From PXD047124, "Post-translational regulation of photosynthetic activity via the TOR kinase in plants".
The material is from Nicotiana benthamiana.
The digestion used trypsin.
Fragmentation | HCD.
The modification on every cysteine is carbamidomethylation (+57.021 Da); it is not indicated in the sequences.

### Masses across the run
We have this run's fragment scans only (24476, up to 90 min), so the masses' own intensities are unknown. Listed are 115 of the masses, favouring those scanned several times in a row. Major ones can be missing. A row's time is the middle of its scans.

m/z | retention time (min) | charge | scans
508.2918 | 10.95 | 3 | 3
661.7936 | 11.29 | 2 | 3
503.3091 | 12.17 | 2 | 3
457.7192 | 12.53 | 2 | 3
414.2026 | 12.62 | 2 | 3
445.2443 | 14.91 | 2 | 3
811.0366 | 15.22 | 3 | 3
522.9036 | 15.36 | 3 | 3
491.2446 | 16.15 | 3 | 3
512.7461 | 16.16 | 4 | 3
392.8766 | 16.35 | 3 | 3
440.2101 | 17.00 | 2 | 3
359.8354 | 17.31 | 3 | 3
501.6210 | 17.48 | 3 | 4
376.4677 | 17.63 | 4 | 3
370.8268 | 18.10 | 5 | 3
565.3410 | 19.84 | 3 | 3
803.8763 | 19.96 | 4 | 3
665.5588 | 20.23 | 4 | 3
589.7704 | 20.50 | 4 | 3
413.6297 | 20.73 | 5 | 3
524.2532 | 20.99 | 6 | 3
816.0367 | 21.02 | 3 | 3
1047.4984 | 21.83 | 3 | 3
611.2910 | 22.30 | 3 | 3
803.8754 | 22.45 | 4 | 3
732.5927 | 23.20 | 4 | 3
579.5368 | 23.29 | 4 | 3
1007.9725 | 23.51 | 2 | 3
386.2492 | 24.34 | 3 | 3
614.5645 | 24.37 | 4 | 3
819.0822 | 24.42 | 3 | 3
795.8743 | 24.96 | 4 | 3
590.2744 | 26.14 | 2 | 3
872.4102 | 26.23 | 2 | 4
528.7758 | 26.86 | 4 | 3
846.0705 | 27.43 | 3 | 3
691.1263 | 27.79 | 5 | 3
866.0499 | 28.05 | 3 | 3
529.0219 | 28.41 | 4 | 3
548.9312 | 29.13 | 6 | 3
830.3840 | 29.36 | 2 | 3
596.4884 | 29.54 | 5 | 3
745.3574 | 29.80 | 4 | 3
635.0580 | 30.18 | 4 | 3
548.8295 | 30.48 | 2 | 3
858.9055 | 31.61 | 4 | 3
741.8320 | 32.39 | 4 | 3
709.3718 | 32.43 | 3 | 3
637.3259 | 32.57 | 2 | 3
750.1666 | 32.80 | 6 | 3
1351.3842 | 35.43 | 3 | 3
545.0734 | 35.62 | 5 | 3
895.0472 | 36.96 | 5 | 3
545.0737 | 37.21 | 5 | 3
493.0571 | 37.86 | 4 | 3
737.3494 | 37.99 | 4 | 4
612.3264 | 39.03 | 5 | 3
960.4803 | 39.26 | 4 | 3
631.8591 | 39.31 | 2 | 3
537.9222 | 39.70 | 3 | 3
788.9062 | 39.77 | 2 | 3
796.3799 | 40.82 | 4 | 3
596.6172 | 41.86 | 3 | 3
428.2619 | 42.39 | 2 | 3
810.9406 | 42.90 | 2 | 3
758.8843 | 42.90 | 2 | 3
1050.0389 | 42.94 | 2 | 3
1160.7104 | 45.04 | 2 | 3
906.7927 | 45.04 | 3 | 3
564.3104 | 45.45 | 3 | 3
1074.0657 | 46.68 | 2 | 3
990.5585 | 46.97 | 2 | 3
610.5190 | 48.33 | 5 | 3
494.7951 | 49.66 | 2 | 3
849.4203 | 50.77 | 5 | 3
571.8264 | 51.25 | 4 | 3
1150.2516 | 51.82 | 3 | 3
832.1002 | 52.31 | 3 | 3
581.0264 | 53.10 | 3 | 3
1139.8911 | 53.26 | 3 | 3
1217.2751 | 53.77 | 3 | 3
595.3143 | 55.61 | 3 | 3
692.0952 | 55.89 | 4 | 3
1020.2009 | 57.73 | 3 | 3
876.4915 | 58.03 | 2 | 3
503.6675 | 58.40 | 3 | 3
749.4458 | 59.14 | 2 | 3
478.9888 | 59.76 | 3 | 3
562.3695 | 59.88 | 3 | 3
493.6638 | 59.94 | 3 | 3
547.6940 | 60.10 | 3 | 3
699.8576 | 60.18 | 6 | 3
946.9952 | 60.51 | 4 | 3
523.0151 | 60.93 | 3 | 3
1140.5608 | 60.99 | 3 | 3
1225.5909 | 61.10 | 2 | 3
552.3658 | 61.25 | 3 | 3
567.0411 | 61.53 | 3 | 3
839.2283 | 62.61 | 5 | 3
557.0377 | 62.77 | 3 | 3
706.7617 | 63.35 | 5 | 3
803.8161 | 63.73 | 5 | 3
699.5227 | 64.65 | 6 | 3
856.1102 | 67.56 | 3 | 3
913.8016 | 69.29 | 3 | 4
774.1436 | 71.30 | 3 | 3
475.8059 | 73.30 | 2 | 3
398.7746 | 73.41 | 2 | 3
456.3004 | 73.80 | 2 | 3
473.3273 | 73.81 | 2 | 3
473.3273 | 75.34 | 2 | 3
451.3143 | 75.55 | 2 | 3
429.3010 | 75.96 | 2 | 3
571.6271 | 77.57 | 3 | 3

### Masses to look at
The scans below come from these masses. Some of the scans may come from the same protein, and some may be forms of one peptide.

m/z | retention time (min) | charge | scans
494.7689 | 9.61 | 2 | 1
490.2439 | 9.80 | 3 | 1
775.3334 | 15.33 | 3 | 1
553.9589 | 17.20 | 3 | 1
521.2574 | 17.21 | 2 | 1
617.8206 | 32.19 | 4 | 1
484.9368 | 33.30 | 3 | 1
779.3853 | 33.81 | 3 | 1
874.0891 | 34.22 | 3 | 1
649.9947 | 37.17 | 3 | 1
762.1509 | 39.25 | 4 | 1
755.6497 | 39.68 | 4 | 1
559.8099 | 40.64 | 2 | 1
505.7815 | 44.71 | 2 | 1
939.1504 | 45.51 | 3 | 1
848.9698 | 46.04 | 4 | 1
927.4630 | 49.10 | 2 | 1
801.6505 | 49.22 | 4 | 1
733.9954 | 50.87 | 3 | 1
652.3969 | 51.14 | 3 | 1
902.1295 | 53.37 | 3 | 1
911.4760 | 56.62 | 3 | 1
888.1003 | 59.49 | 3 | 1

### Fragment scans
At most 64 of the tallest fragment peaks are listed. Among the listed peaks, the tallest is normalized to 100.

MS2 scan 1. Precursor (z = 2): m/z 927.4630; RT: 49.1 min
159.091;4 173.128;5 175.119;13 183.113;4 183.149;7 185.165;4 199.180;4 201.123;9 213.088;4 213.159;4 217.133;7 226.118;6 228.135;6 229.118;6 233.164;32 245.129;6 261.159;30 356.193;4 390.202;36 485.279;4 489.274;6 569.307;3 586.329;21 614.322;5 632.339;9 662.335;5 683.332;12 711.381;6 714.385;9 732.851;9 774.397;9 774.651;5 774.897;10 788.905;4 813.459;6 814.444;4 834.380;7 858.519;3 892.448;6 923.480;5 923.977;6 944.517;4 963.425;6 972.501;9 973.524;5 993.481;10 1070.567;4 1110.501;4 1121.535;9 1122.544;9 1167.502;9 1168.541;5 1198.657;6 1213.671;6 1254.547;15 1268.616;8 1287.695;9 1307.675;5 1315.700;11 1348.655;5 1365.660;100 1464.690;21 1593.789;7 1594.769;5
Sequence: FIEVPFGATWVEATMR
Match confidence: 0.99
Other possibilities: none in contention
Annotation: 159.091 is Imm-W, 175.119 is y1, 201.123 is int EV-CO, 217.133 is int PF-CO, 229.118 is int EV, 233.164 is a2, 245.129 is int PF, 261.159 is b2, 390.202 is b3, 489.274 is b4, 586.329 is b5, 683.332 is y12++, 892.448 is y7, 993.481 is y8, 1121.535 is y10, 1122.544 is y10 13C, 1268.616 is y11, 1348.655 is y12-NH3, 1365.660 is y12, 1593.789 is y14

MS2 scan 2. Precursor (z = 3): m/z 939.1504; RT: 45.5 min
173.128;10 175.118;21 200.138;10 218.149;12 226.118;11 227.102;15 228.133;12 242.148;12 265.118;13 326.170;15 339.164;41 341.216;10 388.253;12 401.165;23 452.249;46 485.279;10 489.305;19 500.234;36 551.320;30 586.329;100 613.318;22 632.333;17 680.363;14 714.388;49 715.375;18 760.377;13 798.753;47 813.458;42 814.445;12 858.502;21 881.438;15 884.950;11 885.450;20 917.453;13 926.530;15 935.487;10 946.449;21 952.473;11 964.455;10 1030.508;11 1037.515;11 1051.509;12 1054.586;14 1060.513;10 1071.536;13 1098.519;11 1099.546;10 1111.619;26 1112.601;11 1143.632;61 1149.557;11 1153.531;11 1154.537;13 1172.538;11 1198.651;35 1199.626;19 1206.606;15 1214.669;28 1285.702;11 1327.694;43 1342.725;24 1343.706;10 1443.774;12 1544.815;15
Sequence: AAEEVIFGEPEVTTGAAGDLQQITGLAK
Match confidence: 0.99
Other possibilities: none in contention
Annotation: 200.138 is y2-H2O, 218.149 is y2, 242.148 is int GLA, 326.170 is int PEV, 388.253 is y4, 401.165 is b4, 489.305 is y5, 500.234 is b5, 613.318 is b6, 760.377 is b7, 858.502 is y8, 935.487 is y19++, 946.449 is b9, 1143.632 is y11, 1154.537 is b11-H2O, 1172.538 is b11, 1199.626 is y24-NH3++, 1214.669 is y12, 1285.702 is y13, 1342.725 is y14, 1443.774 is y15, 1544.815 is y16

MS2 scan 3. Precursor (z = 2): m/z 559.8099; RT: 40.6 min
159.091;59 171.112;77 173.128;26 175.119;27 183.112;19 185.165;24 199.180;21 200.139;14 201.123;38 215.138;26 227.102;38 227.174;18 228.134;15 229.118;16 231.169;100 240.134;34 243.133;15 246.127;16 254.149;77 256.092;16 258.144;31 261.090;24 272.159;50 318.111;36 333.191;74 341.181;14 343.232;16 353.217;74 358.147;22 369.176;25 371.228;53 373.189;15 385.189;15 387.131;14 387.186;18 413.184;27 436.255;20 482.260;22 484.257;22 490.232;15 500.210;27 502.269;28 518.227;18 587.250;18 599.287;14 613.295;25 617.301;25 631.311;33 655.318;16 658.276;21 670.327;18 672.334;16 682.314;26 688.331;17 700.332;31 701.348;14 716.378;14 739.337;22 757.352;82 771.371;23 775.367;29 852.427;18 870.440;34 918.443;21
Sequence: AVTVMEGSLLV
Match confidence: 0.99
Other possibilities: none in contention
Annotation: 171.112 is b2, 231.169 is y2, 240.134 is int GSL-H2O, 254.149 is b3-H2O, 258.144 is int GSL, 272.159 is b3, 318.111 is int MEG, 343.232 is a4, 353.217 is b4-H2O, 371.228 is b4, 387.186 is int EGSL, 484.257 is b5-H2O, 502.269 is b5, 613.295 is b6-H2O, 631.311 is b6, 670.327 is b7-H2O, 688.331 is b7, 757.352 is b8-H2O, 775.367 is b8, 870.440 is b9-H2O

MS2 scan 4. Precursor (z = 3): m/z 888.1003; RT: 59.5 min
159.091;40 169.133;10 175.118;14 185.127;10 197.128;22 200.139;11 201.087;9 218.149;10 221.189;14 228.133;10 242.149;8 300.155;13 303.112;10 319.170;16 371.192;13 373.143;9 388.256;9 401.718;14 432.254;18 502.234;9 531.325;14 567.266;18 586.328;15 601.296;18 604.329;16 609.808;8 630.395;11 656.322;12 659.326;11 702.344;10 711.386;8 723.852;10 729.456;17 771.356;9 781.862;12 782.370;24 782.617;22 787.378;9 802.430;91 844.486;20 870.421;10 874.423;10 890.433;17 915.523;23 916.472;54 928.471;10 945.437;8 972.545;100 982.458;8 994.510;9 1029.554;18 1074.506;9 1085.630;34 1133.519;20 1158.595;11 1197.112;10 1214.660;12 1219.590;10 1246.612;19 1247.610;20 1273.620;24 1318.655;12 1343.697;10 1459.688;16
Sequence: LADAMVTWIEAWDELNPTSEGLAK picked at isotope +2
Match confidence: 0.90
Other possibilities: none in contention
Annotation: 159.091 is Imm-W, 185.127 is b2, 200.139 is y2-H2O, 218.149 is y2, 242.149 is int GLA, 300.155 is b3, 371.192 is b4, 388.256 is y4, 401.718 is y8++, 502.234 is b5, 601.296 is b6, 604.329 is y6, 702.344 is b7, 802.430 is y8, 870.421 is b8-H2O, 916.472 is y9, 1029.554 is y10, 1158.595 is y11, 1273.620 is y12, 1459.688 is y13

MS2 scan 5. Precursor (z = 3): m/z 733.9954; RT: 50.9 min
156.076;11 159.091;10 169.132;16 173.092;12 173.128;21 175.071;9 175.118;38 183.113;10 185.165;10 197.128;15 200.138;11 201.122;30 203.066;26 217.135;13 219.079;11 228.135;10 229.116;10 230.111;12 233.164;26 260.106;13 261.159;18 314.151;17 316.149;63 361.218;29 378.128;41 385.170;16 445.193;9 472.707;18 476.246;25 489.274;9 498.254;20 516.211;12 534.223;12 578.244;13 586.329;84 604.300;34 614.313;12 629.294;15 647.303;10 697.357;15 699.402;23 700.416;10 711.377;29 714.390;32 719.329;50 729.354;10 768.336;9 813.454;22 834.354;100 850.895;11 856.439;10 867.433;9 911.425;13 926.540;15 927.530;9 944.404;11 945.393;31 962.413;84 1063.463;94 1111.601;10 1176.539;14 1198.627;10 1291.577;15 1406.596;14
Sequence: SDIMSIFDDLTQDDQDSVR
Match confidence: 0.99
Other possibilities: none in contention
Annotation: 173.128 is int SI-CO, 175.071 is a2, 175.118 is y1, 183.113 is int SI-H2O, 201.122 is int SI, 203.066 is b2, 219.079 is int MS, 229.116 is int DI, 230.111 is y4-NH3++, 233.164 is int IF-CO, 261.159 is int IF, 316.149 is b3, 361.218 is y3, 378.128 is int FDD, 445.193 is int DDLT, 472.707 is y8-H2O++, 476.246 is y4, 516.211 is b5-H2O, 534.223 is b5, 604.300 is y5, 629.294 is b6-H2O, 647.303 is b6, 719.329 is y6, 768.336 is y13-H2O++, 834.354 is y7, 944.404 is y8-H2O, 945.393 is y8-NH3, 962.413 is y8, 1063.463 is y9, 1176.539 is y10, 1291.577 is y11, 1406.596 is y12

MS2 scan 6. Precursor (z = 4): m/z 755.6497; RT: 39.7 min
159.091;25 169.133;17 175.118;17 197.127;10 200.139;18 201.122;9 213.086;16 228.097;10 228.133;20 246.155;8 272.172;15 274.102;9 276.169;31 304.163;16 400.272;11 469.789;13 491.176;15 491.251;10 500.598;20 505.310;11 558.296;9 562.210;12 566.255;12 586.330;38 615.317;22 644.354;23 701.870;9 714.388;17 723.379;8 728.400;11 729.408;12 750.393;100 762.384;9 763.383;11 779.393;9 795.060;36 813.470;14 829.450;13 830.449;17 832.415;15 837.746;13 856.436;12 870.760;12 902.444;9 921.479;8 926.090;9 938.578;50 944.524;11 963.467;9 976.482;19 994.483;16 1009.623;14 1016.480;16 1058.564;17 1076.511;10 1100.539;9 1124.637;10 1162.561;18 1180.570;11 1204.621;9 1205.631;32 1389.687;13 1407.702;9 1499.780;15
Sequence: EGAATAVSHGLWLNIPDYDAPTQLVKPR
Match confidence: 0.90
Other possibilities: none in contention
Annotation: 159.091 is Imm-W, 175.118 is y1, 200.139 is int LN-CO, 213.086 is int PD, 228.133 is int LN, 272.172 is y2, 400.272 is y3, 469.789 is y8++, 491.176 is int PDYD, 500.598 is y13+++, 505.310 is y9++, 562.210 is int PDYDA, 644.354 is y11++, 701.870 is y12++, 723.379 is y27++++, 750.393 is y13++, 921.479 is y25+++, 938.578 is y8, 976.482 is b11-H2O, 994.483 is b11, 1009.623 is y9, 1124.637 is y10, 1162.561 is b12-H2O, 1180.570 is b12, 1389.687 is b14-H2O, 1407.702 is b14, 1499.780 is y13

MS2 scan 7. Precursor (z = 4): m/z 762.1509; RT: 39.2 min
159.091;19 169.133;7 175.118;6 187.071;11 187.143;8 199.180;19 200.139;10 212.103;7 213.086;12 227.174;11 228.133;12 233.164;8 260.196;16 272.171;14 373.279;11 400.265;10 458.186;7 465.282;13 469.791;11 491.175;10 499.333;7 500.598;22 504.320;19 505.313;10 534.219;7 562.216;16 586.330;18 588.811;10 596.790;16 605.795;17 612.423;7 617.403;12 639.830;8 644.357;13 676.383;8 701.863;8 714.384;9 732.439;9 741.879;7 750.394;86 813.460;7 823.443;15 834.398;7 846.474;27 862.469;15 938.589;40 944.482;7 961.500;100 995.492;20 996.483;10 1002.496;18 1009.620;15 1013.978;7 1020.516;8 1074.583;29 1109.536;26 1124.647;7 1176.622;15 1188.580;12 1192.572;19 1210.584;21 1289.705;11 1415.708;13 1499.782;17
Sequence: EGAPTAVSHGLWLNIPDYDAPTQLVKPR
Match confidence: 0.90
Other possibilities: none in contention
Annotation: 159.091 is Imm-W, 175.118 is y1, 187.071 is b2, 272.171 is y2, 400.265 is y3, 469.791 is y8++, 491.175 is int PDYD, 499.333 is y4, 500.598 is y13+++, 505.313 is y9++, 562.216 is int PDYDA, 612.423 is y5, 644.357 is y11++, 701.863 is y12++, 741.879 is y13-NH3++, 750.394 is y13++, 1002.496 is b11-H2O, 1009.620 is y9, 1020.516 is b11, 1124.647 is y10, 1188.580 is b12-H2O, 1415.708 is b14-H2O, 1499.782 is y13

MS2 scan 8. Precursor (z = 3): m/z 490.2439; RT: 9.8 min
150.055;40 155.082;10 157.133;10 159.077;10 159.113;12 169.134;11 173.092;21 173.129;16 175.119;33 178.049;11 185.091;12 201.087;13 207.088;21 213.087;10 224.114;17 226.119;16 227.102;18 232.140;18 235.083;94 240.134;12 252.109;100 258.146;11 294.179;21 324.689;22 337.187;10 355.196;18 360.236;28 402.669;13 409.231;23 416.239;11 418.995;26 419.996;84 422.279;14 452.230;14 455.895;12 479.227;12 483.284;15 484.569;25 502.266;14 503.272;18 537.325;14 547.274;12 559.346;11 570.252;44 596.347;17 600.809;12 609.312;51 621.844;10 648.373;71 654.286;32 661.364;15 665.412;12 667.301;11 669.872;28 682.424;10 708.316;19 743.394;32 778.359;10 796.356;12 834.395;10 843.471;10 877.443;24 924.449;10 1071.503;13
Sequence: NHPDKGGDPEKFK
Match confidence: 0.99
Other possibilities: none in contention
Annotation: 224.114 is a2, 235.083 is b2-NH3, 252.109 is b2, 294.179 is y2, 324.689 is y5++, 337.187 is int PEK-H2O, 355.196 is int PEK, 402.669 is b8-NH3++, 422.279 is y3, 452.230 is y12+++, 484.569 is precursor-NH3+++, 502.266 is int PEKF, 503.272 is y9++, 570.252 is int PDKGGD, 609.312 is y11++, 648.373 is y5, 877.443 is y8

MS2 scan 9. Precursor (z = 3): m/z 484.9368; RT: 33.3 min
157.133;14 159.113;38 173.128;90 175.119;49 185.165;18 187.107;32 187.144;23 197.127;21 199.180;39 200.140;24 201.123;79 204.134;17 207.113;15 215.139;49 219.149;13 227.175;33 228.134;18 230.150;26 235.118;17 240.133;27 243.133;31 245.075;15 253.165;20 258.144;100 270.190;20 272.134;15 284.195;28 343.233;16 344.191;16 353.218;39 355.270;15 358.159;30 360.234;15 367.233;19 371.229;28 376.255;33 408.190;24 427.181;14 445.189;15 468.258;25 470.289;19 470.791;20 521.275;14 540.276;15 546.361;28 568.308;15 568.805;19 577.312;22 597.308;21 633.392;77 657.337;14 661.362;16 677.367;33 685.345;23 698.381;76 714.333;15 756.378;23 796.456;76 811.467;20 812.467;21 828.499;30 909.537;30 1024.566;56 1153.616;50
Sequence: VSLEDLYSGITKK
Match confidence: 0.99
Other possibilities: none in contention
Annotation: 159.113 is a2, 187.107 is b2, 240.133 is int SGI-H2O, 258.144 is int SGI, 343.233 is int ITK, 358.159 is int LED, 376.255 is y3, 445.189 is int SLED, 546.361 is y5, 568.308 is y10-H2O++, 568.805 is y10-H2O++ 13C, 577.312 is y10++, 633.392 is y6, 677.367 is y12++, 796.456 is y7, 909.537 is y8, 1024.566 is y9, 1153.616 is y10

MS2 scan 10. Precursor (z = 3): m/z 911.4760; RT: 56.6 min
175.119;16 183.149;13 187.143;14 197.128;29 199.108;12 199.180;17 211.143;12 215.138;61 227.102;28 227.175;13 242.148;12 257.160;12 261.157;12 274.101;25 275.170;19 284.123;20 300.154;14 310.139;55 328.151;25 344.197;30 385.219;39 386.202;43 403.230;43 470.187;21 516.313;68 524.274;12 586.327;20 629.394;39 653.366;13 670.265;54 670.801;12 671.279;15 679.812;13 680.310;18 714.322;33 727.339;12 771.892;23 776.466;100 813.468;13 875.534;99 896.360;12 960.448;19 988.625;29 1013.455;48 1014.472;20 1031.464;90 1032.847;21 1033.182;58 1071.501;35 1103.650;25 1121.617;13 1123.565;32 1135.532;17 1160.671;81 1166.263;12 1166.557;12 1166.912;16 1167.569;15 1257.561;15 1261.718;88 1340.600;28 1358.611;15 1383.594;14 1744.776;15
Sequence: ITFPGEADEAPETITGDIVFILQQK
Match confidence: 0.99
Other possibilities: none in contention
Annotation: 187.143 is a2, 197.128 is b2-H2O, 199.108 is int PE-CO, 199.180 is int IL-CO, 215.138 is b2, 227.102 is int PE, 227.175 is int IL, 242.148 is int LQ, 257.160 is y2-H2O, 274.101 is int TGD, 275.170 is y2, 284.123 is int PGE, 310.139 is int PET-H2O, 328.151 is int PET, 344.197 is b3-H2O, 385.219 is y3-H2O, 386.202 is y3-NH3, 403.230 is y3, 470.187 is int PGEAD, 516.313 is y4, 629.394 is y5, 776.466 is y6, 875.534 is y7, 960.448 is b9, 988.625 is y8, 1013.455 is b10-H2O, 1031.464 is b10, 1103.650 is y9, 1160.671 is y10, 1257.561 is b12, 1261.718 is y11, 1340.600 is b13-H2O, 1358.611 is b13, 1744.776 is b17

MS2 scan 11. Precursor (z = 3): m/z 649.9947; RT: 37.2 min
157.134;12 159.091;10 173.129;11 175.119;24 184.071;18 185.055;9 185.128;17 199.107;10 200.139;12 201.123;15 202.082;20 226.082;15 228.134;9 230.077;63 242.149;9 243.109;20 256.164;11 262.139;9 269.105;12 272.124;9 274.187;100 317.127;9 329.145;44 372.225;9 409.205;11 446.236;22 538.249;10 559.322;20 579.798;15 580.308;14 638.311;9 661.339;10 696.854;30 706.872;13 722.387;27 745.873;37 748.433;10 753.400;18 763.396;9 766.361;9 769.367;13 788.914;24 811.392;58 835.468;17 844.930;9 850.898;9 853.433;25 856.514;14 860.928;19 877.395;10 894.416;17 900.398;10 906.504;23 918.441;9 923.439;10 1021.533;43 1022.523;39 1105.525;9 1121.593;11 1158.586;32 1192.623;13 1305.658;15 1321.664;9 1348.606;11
Sequence: NQEAIAEAVKQLDEFDK
Match confidence: 0.99
Other possibilities: none in contention
Annotation: 226.082 is b2-NH3, 243.109 is b2, 256.164 is int AIA, 262.139 is y2, 272.124 is int AEA, 329.145 is int QEA, 409.205 is y3, 538.249 is y4, 661.339 is y11++, 696.854 is y12++, 753.400 is y13++, 766.361 is y6, 788.914 is y14++, 844.930 is y15-NH3++, 853.433 is y15++, 877.395 is y7-NH3, 894.416 is y7, 1022.523 is y8, 1121.593 is y9, 1192.623 is y10, 1321.664 is y11

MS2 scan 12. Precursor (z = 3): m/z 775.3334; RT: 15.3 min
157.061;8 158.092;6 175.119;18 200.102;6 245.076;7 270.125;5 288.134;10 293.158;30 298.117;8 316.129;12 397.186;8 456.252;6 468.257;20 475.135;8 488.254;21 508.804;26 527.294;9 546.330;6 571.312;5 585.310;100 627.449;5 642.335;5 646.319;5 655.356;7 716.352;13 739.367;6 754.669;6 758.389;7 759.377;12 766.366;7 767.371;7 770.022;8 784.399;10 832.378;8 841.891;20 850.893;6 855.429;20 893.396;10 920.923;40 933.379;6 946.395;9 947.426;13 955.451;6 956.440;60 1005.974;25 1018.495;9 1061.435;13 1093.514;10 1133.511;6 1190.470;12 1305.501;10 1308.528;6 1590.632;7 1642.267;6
Sequence: KQQAAQEAYDEDDDMPGGAQR picked at isotope +1
Match confidence: 0.99
Other possibilities: none in contention
Annotation: 158.092 is y1-NH3, 175.119 is y1, 200.102 is int QA, 245.076 is int DE, 293.158 is y6++, 456.252 is b4, 488.254 is y5, 527.294 is b5, 585.310 is y6, 655.356 is b6, 716.352 is y7, 767.371 is b7-NH3, 784.399 is b7, 855.429 is b8, 946.395 is y9, 1018.495 is b9, 1061.435 is y10, 1133.511 is b10, 1190.470 is y11, 1305.501 is y12, 1590.632 is b14-NH3

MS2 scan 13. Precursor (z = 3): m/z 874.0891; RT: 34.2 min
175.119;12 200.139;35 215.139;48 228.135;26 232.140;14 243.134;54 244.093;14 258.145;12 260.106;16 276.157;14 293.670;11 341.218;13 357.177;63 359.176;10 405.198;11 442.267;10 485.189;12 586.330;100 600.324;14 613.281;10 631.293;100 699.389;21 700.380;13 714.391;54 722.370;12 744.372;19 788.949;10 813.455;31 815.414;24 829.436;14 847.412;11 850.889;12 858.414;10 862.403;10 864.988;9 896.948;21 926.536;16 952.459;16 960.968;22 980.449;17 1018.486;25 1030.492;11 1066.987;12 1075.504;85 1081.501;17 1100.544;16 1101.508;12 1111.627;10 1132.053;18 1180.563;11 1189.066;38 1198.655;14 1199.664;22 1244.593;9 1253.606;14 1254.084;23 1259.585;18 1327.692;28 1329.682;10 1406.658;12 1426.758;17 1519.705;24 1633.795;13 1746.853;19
Sequence: IENINDQYWTLRAEEIPEEEK picked at isotope +1
Match confidence: 0.90
Other possibilities: none in contention
Annotation: 200.139 is int NI-CO, 215.139 is a2, 228.135 is int NI, 243.134 is b2, 244.093 is int EN, 258.145 is y2-H2O, 276.157 is y2, 357.177 is b3, 405.198 is y3, 485.189 is int PEEE, 613.281 is y5-H2O, 631.293 is y5, 722.370 is y12++, 744.372 is y6, 815.414 is y13++, 896.948 is y14++, 952.459 is y15-NH3++, 960.968 is y15++, 1018.486 is y16++, 1066.987 is y17-NH3++, 1075.504 is y17++, 1132.053 is y18++, 1180.563 is y19-NH3++, 1189.066 is y19++, 1244.593 is y20-H2O++, 1253.606 is y20++, 1259.585 is b10-H2O, 1746.853 is b14

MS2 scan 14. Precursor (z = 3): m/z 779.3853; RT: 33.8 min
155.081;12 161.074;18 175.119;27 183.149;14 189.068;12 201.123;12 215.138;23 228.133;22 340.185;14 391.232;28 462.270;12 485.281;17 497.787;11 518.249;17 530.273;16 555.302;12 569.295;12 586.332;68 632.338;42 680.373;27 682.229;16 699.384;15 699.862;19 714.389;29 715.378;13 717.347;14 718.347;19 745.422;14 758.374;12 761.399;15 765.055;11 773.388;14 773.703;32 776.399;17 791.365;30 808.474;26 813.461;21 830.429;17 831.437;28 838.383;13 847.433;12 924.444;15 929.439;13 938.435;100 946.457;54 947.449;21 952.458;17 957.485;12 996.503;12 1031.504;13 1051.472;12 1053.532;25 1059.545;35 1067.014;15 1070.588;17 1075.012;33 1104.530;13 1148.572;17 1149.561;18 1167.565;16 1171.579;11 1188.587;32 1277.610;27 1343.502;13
Sequence: INDRYEFPLELDLDRENGK
Match confidence: 0.99
Other possibilities: none in contention
Annotation: 228.133 is b2, 340.185 is int PLE, 518.249 is b8++, 530.273 is y9++, 699.862 is y12++, 718.347 is y6, 773.388 is y13++, 773.703 is precursor-NH3+++, 791.365 is b6, 831.437 is y7, 929.439 is y8-NH3, 938.435 is b7, 946.457 is y8, 1059.545 is y9, 1067.014 is b17++, 1148.572 is b9, 1188.587 is y10, 1277.610 is b10

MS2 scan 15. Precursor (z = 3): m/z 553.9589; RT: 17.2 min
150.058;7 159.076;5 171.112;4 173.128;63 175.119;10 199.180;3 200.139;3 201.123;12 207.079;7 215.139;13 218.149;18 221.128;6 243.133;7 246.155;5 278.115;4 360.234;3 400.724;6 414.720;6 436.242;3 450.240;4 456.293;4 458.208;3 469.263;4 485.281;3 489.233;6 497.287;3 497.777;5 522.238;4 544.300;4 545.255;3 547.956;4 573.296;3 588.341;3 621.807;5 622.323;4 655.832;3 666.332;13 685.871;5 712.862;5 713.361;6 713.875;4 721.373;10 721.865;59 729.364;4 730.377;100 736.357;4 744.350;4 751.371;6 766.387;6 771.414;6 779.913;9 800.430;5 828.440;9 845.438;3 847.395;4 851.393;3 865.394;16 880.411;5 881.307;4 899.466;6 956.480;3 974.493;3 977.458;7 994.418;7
Sequence: TVSERLEEQVRDAK
Match confidence: 0.99
Other possibilities: none in contention
Annotation: 173.128 is a2, 200.139 is y2-H2O, 201.123 is b2, 215.139 is int LE-CO, 218.149 is y2, 243.133 is int LE, 414.720 is y7-NH3++, 544.300 is y9++, 547.956 is precursor-H2O+++, 573.296 is b5, 588.341 is y5, 655.832 is b11-NH3++, 712.862 is b12-H2O++, 713.361 is b12-NH3++, 721.373 is y12-H2O++, 721.865 is b12++, 730.377 is y12++, 779.913 is y13++, 845.438 is y7, 956.480 is y8-H2O, 974.493 is y8

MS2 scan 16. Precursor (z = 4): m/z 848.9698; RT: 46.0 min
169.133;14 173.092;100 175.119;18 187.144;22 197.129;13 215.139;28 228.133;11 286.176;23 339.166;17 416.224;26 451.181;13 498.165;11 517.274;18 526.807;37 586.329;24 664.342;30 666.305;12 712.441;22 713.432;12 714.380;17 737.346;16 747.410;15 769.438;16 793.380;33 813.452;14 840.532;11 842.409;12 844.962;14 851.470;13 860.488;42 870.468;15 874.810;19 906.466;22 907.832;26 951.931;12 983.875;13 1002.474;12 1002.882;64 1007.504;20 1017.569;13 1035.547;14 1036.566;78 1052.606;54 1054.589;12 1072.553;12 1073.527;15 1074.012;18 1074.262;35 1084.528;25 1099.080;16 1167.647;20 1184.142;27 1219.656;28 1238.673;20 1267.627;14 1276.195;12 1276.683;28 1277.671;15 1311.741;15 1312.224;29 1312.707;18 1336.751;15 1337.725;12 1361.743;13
Sequence: TALTGDIVALAGLKDTITGETLADPDKPVVLER
Match confidence: 0.99
Other possibilities: none in contention
Annotation: 169.133 is int PV-CO, 173.092 is b2, 175.119 is y1, 187.144 is int LT-CO, 197.129 is int PV, 215.139 is int LT, 286.176 is b3, 526.807 is y9++, 712.441 is y6, 813.452 is y23+++, 840.532 is y7, 870.468 is y16++, 874.810 is y25+++, 907.832 is y26+++, 983.875 is y28+++, 1002.882 is y29+++, 1036.566 is y30+++, 1052.606 is y9, 1074.262 is y31+++, 1099.080 is y20++, 1167.647 is y10, 1184.142 is y22++, 1219.656 is b25++, 1238.673 is y11, 1276.195 is y24++

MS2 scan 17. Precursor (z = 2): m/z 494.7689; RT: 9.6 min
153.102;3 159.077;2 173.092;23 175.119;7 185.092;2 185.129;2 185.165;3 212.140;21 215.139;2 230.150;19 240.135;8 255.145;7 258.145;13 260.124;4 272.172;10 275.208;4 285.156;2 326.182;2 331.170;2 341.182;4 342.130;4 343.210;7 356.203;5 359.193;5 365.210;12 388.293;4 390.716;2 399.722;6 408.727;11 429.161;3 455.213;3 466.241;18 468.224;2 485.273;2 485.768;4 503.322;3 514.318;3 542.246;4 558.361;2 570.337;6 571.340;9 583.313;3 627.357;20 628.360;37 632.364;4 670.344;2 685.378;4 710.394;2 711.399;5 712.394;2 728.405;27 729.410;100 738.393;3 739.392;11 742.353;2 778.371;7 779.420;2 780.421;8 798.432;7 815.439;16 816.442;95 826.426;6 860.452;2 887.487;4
Sequence: TASPEDLKK
Match confidence: 0.99
Other possibilities: none in contention
Annotation: 159.077 is int AS, 173.092 is b2, 185.092 is int SP, 260.124 is b3, 275.208 is y2, 342.130 is int PED, 356.203 is y6-H2O++, 365.210 is y6++, 388.293 is y3, 399.722 is y7-H2O++, 408.727 is y7++, 429.161 is int SPED, 455.213 is int PEDL, 485.768 is precursor-H2O++, 503.322 is y4, 583.313 is int PEDLK, 632.364 is y5, 711.399 is y6-H2O, 712.394 is y6-NH3, 729.410 is y6, 798.432 is y7-H2O, 816.442 is y7, 887.487 is y8

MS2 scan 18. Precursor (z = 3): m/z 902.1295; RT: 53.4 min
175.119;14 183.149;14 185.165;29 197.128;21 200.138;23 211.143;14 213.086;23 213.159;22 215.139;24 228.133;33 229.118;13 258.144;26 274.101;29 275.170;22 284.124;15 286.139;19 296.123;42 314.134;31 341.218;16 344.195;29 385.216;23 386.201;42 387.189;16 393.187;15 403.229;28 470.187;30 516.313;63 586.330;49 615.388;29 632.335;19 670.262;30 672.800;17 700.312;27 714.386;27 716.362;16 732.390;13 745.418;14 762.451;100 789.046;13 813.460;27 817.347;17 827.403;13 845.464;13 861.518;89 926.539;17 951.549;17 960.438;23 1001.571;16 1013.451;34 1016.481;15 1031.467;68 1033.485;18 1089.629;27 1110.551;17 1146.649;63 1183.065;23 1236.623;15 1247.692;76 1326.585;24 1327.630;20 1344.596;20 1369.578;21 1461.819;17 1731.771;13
Sequence: ITFPGEADEAPDTITGDIVFVLQQK
Match confidence: 0.99
Other possibilities: none in contention
Annotation: 185.165 is int IV-CO, 197.128 is b2-H2O, 213.086 is int PD, 213.159 is int IV, 215.139 is b2, 229.118 is int DI, 258.144 is y2-NH3, 274.101 is int TGD, 275.170 is y2, 284.124 is int PGE, 286.139 is int GDI, 296.123 is int PDT-H2O, 314.134 is int PDT, 341.218 is int VLQ, 344.195 is b3-H2O, 385.216 is y3-H2O, 386.201 is y3-NH3, 387.189 is int ITGD, 403.229 is y3, 470.187 is int PGEAD, 516.313 is y4, 615.388 is y5, 716.362 is b7, 745.418 is y6-NH3, 762.451 is y6, 861.518 is y7, 960.438 is b9, 1013.451 is b10-H2O, 1031.467 is b10, 1089.629 is y9, 1146.649 is y10, 1236.623 is y23-H2O++, 1247.692 is y11, 1326.585 is b13-H2O, 1344.596 is b13, 1461.819 is y13

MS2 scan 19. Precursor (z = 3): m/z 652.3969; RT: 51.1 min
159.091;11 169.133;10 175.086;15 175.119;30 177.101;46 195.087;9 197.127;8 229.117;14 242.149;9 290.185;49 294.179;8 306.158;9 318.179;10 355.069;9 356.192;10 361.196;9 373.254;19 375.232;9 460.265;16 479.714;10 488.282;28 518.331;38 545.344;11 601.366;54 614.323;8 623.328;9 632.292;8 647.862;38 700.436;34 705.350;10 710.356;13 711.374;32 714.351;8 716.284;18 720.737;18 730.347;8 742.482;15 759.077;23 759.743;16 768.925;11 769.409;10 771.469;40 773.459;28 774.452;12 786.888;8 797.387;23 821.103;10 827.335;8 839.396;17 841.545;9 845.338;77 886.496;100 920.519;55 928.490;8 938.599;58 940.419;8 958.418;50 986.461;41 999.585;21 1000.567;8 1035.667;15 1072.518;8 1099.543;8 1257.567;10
Sequence: KGVLFIDFPPVLQLQLK
Match confidence: 0.90
Other possibilities: none in contention
Annotation: 518.331 is y9++, 545.344 is b5, 742.482 is y6, 773.459 is b7, 841.545 is y7, 920.519 is b8, 938.599 is y8, 1000.567 is b9-NH3, 1035.667 is y9
Further peaks fit a co-eluting peptide: GHYTEGAELIDAVLDVVR, 3+, precursor 653.01. Ions: 175.119 is y1, 195.087 is b2, 373.254 is y3, 488.282 is y4, 601.366 is y5, 700.436 is y6, 771.469 is y7, 845.338 is b8, 886.496 is y8, 999.585 is y9, 1257.567 is b12

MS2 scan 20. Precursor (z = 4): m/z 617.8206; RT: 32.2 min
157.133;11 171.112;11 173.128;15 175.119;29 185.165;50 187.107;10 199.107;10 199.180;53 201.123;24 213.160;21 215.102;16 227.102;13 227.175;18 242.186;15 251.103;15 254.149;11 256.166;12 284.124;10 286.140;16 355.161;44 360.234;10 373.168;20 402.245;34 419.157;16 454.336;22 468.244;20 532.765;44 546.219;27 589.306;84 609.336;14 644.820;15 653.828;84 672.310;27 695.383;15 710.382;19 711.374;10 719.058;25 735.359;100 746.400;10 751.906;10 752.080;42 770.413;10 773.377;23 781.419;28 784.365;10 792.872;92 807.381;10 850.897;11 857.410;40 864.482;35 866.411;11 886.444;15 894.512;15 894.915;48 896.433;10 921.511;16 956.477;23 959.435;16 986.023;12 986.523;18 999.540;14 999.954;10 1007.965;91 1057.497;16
Sequence: IIKVPEGFDYELYNRNDINR
Match confidence: 0.99
Other possibilities: none in contention
Annotation: 175.119 is y1, 199.107 is int PE-CO, 199.180 is a2, 227.102 is int PE, 227.175 is b2, 242.186 is int IK, 284.124 is int PEG, 402.245 is y3, 454.336 is b4, 532.765 is y8++, 546.219 is int PEGFD, 589.306 is y9++, 644.820 is y10-H2O++, 653.828 is y10++, 672.310 is y16+++, 735.359 is y11++, 784.365 is y12-NH3++, 792.872 is y12++, 866.411 is y13++, 894.915 is y14++, 959.435 is y15++, 999.540 is b9, 1007.965 is y16++, 1057.497 is y17++

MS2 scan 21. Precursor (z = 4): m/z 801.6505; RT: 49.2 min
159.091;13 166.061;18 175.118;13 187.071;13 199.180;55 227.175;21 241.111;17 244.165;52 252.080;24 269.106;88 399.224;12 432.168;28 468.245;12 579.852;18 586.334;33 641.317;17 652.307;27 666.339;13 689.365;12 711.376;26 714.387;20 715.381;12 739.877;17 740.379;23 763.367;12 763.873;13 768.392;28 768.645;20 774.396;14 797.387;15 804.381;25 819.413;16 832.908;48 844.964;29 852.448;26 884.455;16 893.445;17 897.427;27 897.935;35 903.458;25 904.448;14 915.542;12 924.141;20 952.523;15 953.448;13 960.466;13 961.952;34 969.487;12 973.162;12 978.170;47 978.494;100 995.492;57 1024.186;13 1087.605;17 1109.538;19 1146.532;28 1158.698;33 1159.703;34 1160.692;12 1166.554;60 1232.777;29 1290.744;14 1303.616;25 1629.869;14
Sequence: not identified

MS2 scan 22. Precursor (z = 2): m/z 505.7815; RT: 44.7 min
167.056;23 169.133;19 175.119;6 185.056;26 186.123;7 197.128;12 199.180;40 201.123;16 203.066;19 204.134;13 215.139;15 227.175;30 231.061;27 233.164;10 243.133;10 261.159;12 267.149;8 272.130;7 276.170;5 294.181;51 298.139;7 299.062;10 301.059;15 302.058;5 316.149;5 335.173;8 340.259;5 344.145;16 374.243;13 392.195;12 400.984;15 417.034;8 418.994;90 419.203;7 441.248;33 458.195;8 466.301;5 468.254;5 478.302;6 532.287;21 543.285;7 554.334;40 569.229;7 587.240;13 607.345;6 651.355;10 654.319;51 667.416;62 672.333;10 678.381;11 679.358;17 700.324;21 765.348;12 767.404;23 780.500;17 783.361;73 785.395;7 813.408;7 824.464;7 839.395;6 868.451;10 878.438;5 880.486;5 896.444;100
Sequence: DDILLFFK
Match confidence: 0.99
Other possibilities: none in contention
Annotation: 203.066 is a2, 231.061 is b2, 276.170 is y2-H2O, 294.181 is y2, 316.149 is a3, 340.259 is int ILL, 344.145 is b3, 374.243 is int LLF, 441.248 is y3, 554.334 is y4, 667.416 is y5, 780.500 is y6

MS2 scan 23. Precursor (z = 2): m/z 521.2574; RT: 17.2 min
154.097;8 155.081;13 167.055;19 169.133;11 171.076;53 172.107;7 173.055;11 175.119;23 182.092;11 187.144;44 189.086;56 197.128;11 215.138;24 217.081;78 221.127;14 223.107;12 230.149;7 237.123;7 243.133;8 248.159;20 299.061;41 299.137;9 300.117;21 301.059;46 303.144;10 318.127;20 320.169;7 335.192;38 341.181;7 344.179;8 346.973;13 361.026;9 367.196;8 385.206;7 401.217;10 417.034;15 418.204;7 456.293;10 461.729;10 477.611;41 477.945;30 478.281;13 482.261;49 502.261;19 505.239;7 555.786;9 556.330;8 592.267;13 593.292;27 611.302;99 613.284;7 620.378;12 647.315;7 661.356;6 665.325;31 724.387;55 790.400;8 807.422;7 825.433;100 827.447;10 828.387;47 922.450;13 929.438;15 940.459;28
Sequence: TDTIEFSTK
Match confidence: 0.99
Other possibilities: none in contention
Annotation: 187.144 is int TI-CO, 189.086 is a2, 197.128 is int TI-H2O, 215.138 is int TI, 217.081 is b2, 230.149 is y2-H2O, 243.133 is int IE, 248.159 is y2, 300.117 is b3-H2O, 318.127 is b3, 335.192 is y3, 344.179 is int TIE, 461.729 is y8-H2O++, 482.261 is y4, 593.292 is y5-H2O, 611.302 is y5, 724.387 is y6, 807.422 is y7-H2O, 825.433 is y7, 922.450 is y8-H2O, 940.459 is y8

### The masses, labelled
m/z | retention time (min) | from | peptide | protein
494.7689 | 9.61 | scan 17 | TASPEDLKK | DnaJ protein homolog isoform X1 (A0AC58SG24)
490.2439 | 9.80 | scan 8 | NHPDKGGDPEKFK | DnaJ protein homolog isoform X1 (A0AC58SG24)
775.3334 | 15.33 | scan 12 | KQQAAQEAYDEDDDMPGGAQR picked at isotope +1 | a variant or close relative of DnaJ protein homolog isoform X1 (A0AC58SG24)
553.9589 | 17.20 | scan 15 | TVSERLEEQVRDAK | Tripeptidyl-peptidase 2 (A0A1U7Y430)
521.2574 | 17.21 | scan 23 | TDTIEFSTK | Phenazine biosynthesis-like domain-containing protein 1 (A0A1U7XXJ7)
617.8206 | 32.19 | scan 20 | IIKVPEGFDYELYNRNDINR | UDP-arabinopyranose mutase (A0A1U7XZ24)
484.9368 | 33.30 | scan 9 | VSLEDLYSGITKK | a variant or close relative of DnaJ protein homolog isoform X1 (A0AC58SG24)
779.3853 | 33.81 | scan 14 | INDRYEFPLELDLDRENGK | ubiquitinyl hydrolase 1 (A0A1U7YGD6)
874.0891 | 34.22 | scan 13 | IENINDQYWTLRAEEIPEEEK picked at isotope +1 | -
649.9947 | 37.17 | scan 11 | NQEAIAEAVKQLDEFDK | Tripeptidyl-peptidase 2 (A0A1U7Y430)
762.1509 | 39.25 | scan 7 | EGAPTAVSHGLWLNIPDYDAPTQLVKPR | UDP-arabinopyranose mutase (A0A1U7XZ24)
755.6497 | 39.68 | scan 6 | EGAATAVSHGLWLNIPDYDAPTQLVKPR | a variant or close relative of UDP-arabinopyranose mutase (A0A1U7XZ24)
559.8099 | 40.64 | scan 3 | AVTVMEGSLLV | Phenazine biosynthesis-like domain-containing protein 1 (A0A1U7XXJ7)
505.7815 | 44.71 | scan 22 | DDILLFFK | ubiquitinyl hydrolase 1 (A0A1U7YGD6)
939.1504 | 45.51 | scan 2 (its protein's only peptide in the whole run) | AAEEVIFGEPEVTTGAAGDLQQITGLAK | ATP-dependent zinc metalloprotease FTSH, chloroplastic (A0A1U7W0P9) (rests on one peptide)
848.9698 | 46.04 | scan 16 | TALTGDIVALAGLKDTITGETLADPDKPVVLER | Elongation factor G, chloroplastic (A0A1U7XP58)
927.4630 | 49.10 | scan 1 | FIEVPFGATWVEATMR | Tripeptidyl-peptidase 2 (A0A1U7Y430)
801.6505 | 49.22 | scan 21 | unknown | -
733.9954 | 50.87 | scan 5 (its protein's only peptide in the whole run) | SDIMSIFDDLTQDDQDSVR | PP2Aa-1 (rests on one peptide)
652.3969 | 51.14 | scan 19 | KGVLFIDFPPVLQLQLK | ubiquitinyl hydrolase 1 (A0A1U7YGD6)
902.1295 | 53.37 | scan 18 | ITFPGEADEAPDTITGDIVFVLQQK | DnaJ protein homolog isoform X1 (A0AC58SG24)
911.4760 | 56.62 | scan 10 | ITFPGEADEAPETITGDIVFILQQK | a variant or close relative of DnaJ protein homolog isoform X1 (A0AC58SG24)
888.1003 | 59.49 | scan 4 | LADAMVTWIEAWDELNPTSEGLAK picked at isotope +2 | -

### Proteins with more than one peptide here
- Scans 1, 11 and 15: 3 peptides of Tripeptidyl-peptidase 2 (LOC104243251, A0A1U7Y430, Nicotiana sylvestris). These scans cover residues 208-224, 751-766 and 1107-1120 of its 1354 residues.
- Scans 3 and 23: 2 peptides of Phenazine biosynthesis-like domain-containing protein 1 (LOC104242294, A0A1U7XXJ7, Nicotiana sylvestris). These scans cover residues 98-106 and 281-291 of its 291 residues.
- Scans 6, 7 and 20: 3 peptides of UDP-arabinopyranose mutase (LOC104238946, A0A1U7XZ24, Nicotiana sylvestris) or of its close relatives.
- Scans 8, 9, 10, 12, 17 and 18: 6 peptides of DnaJ protein homolog isoform X1 (LOC107793424, A0AC58SG24, Nicotiana tabacum) or of its close relatives.
- Scans 14, 19 and 22: 3 peptides of ubiquitinyl hydrolase 1 (LOC104246813, A0A1U7YGD6, Nicotiana sylvestris). These scans cover residues 382-398, 412-430 and 695-702 of its 1122 residues.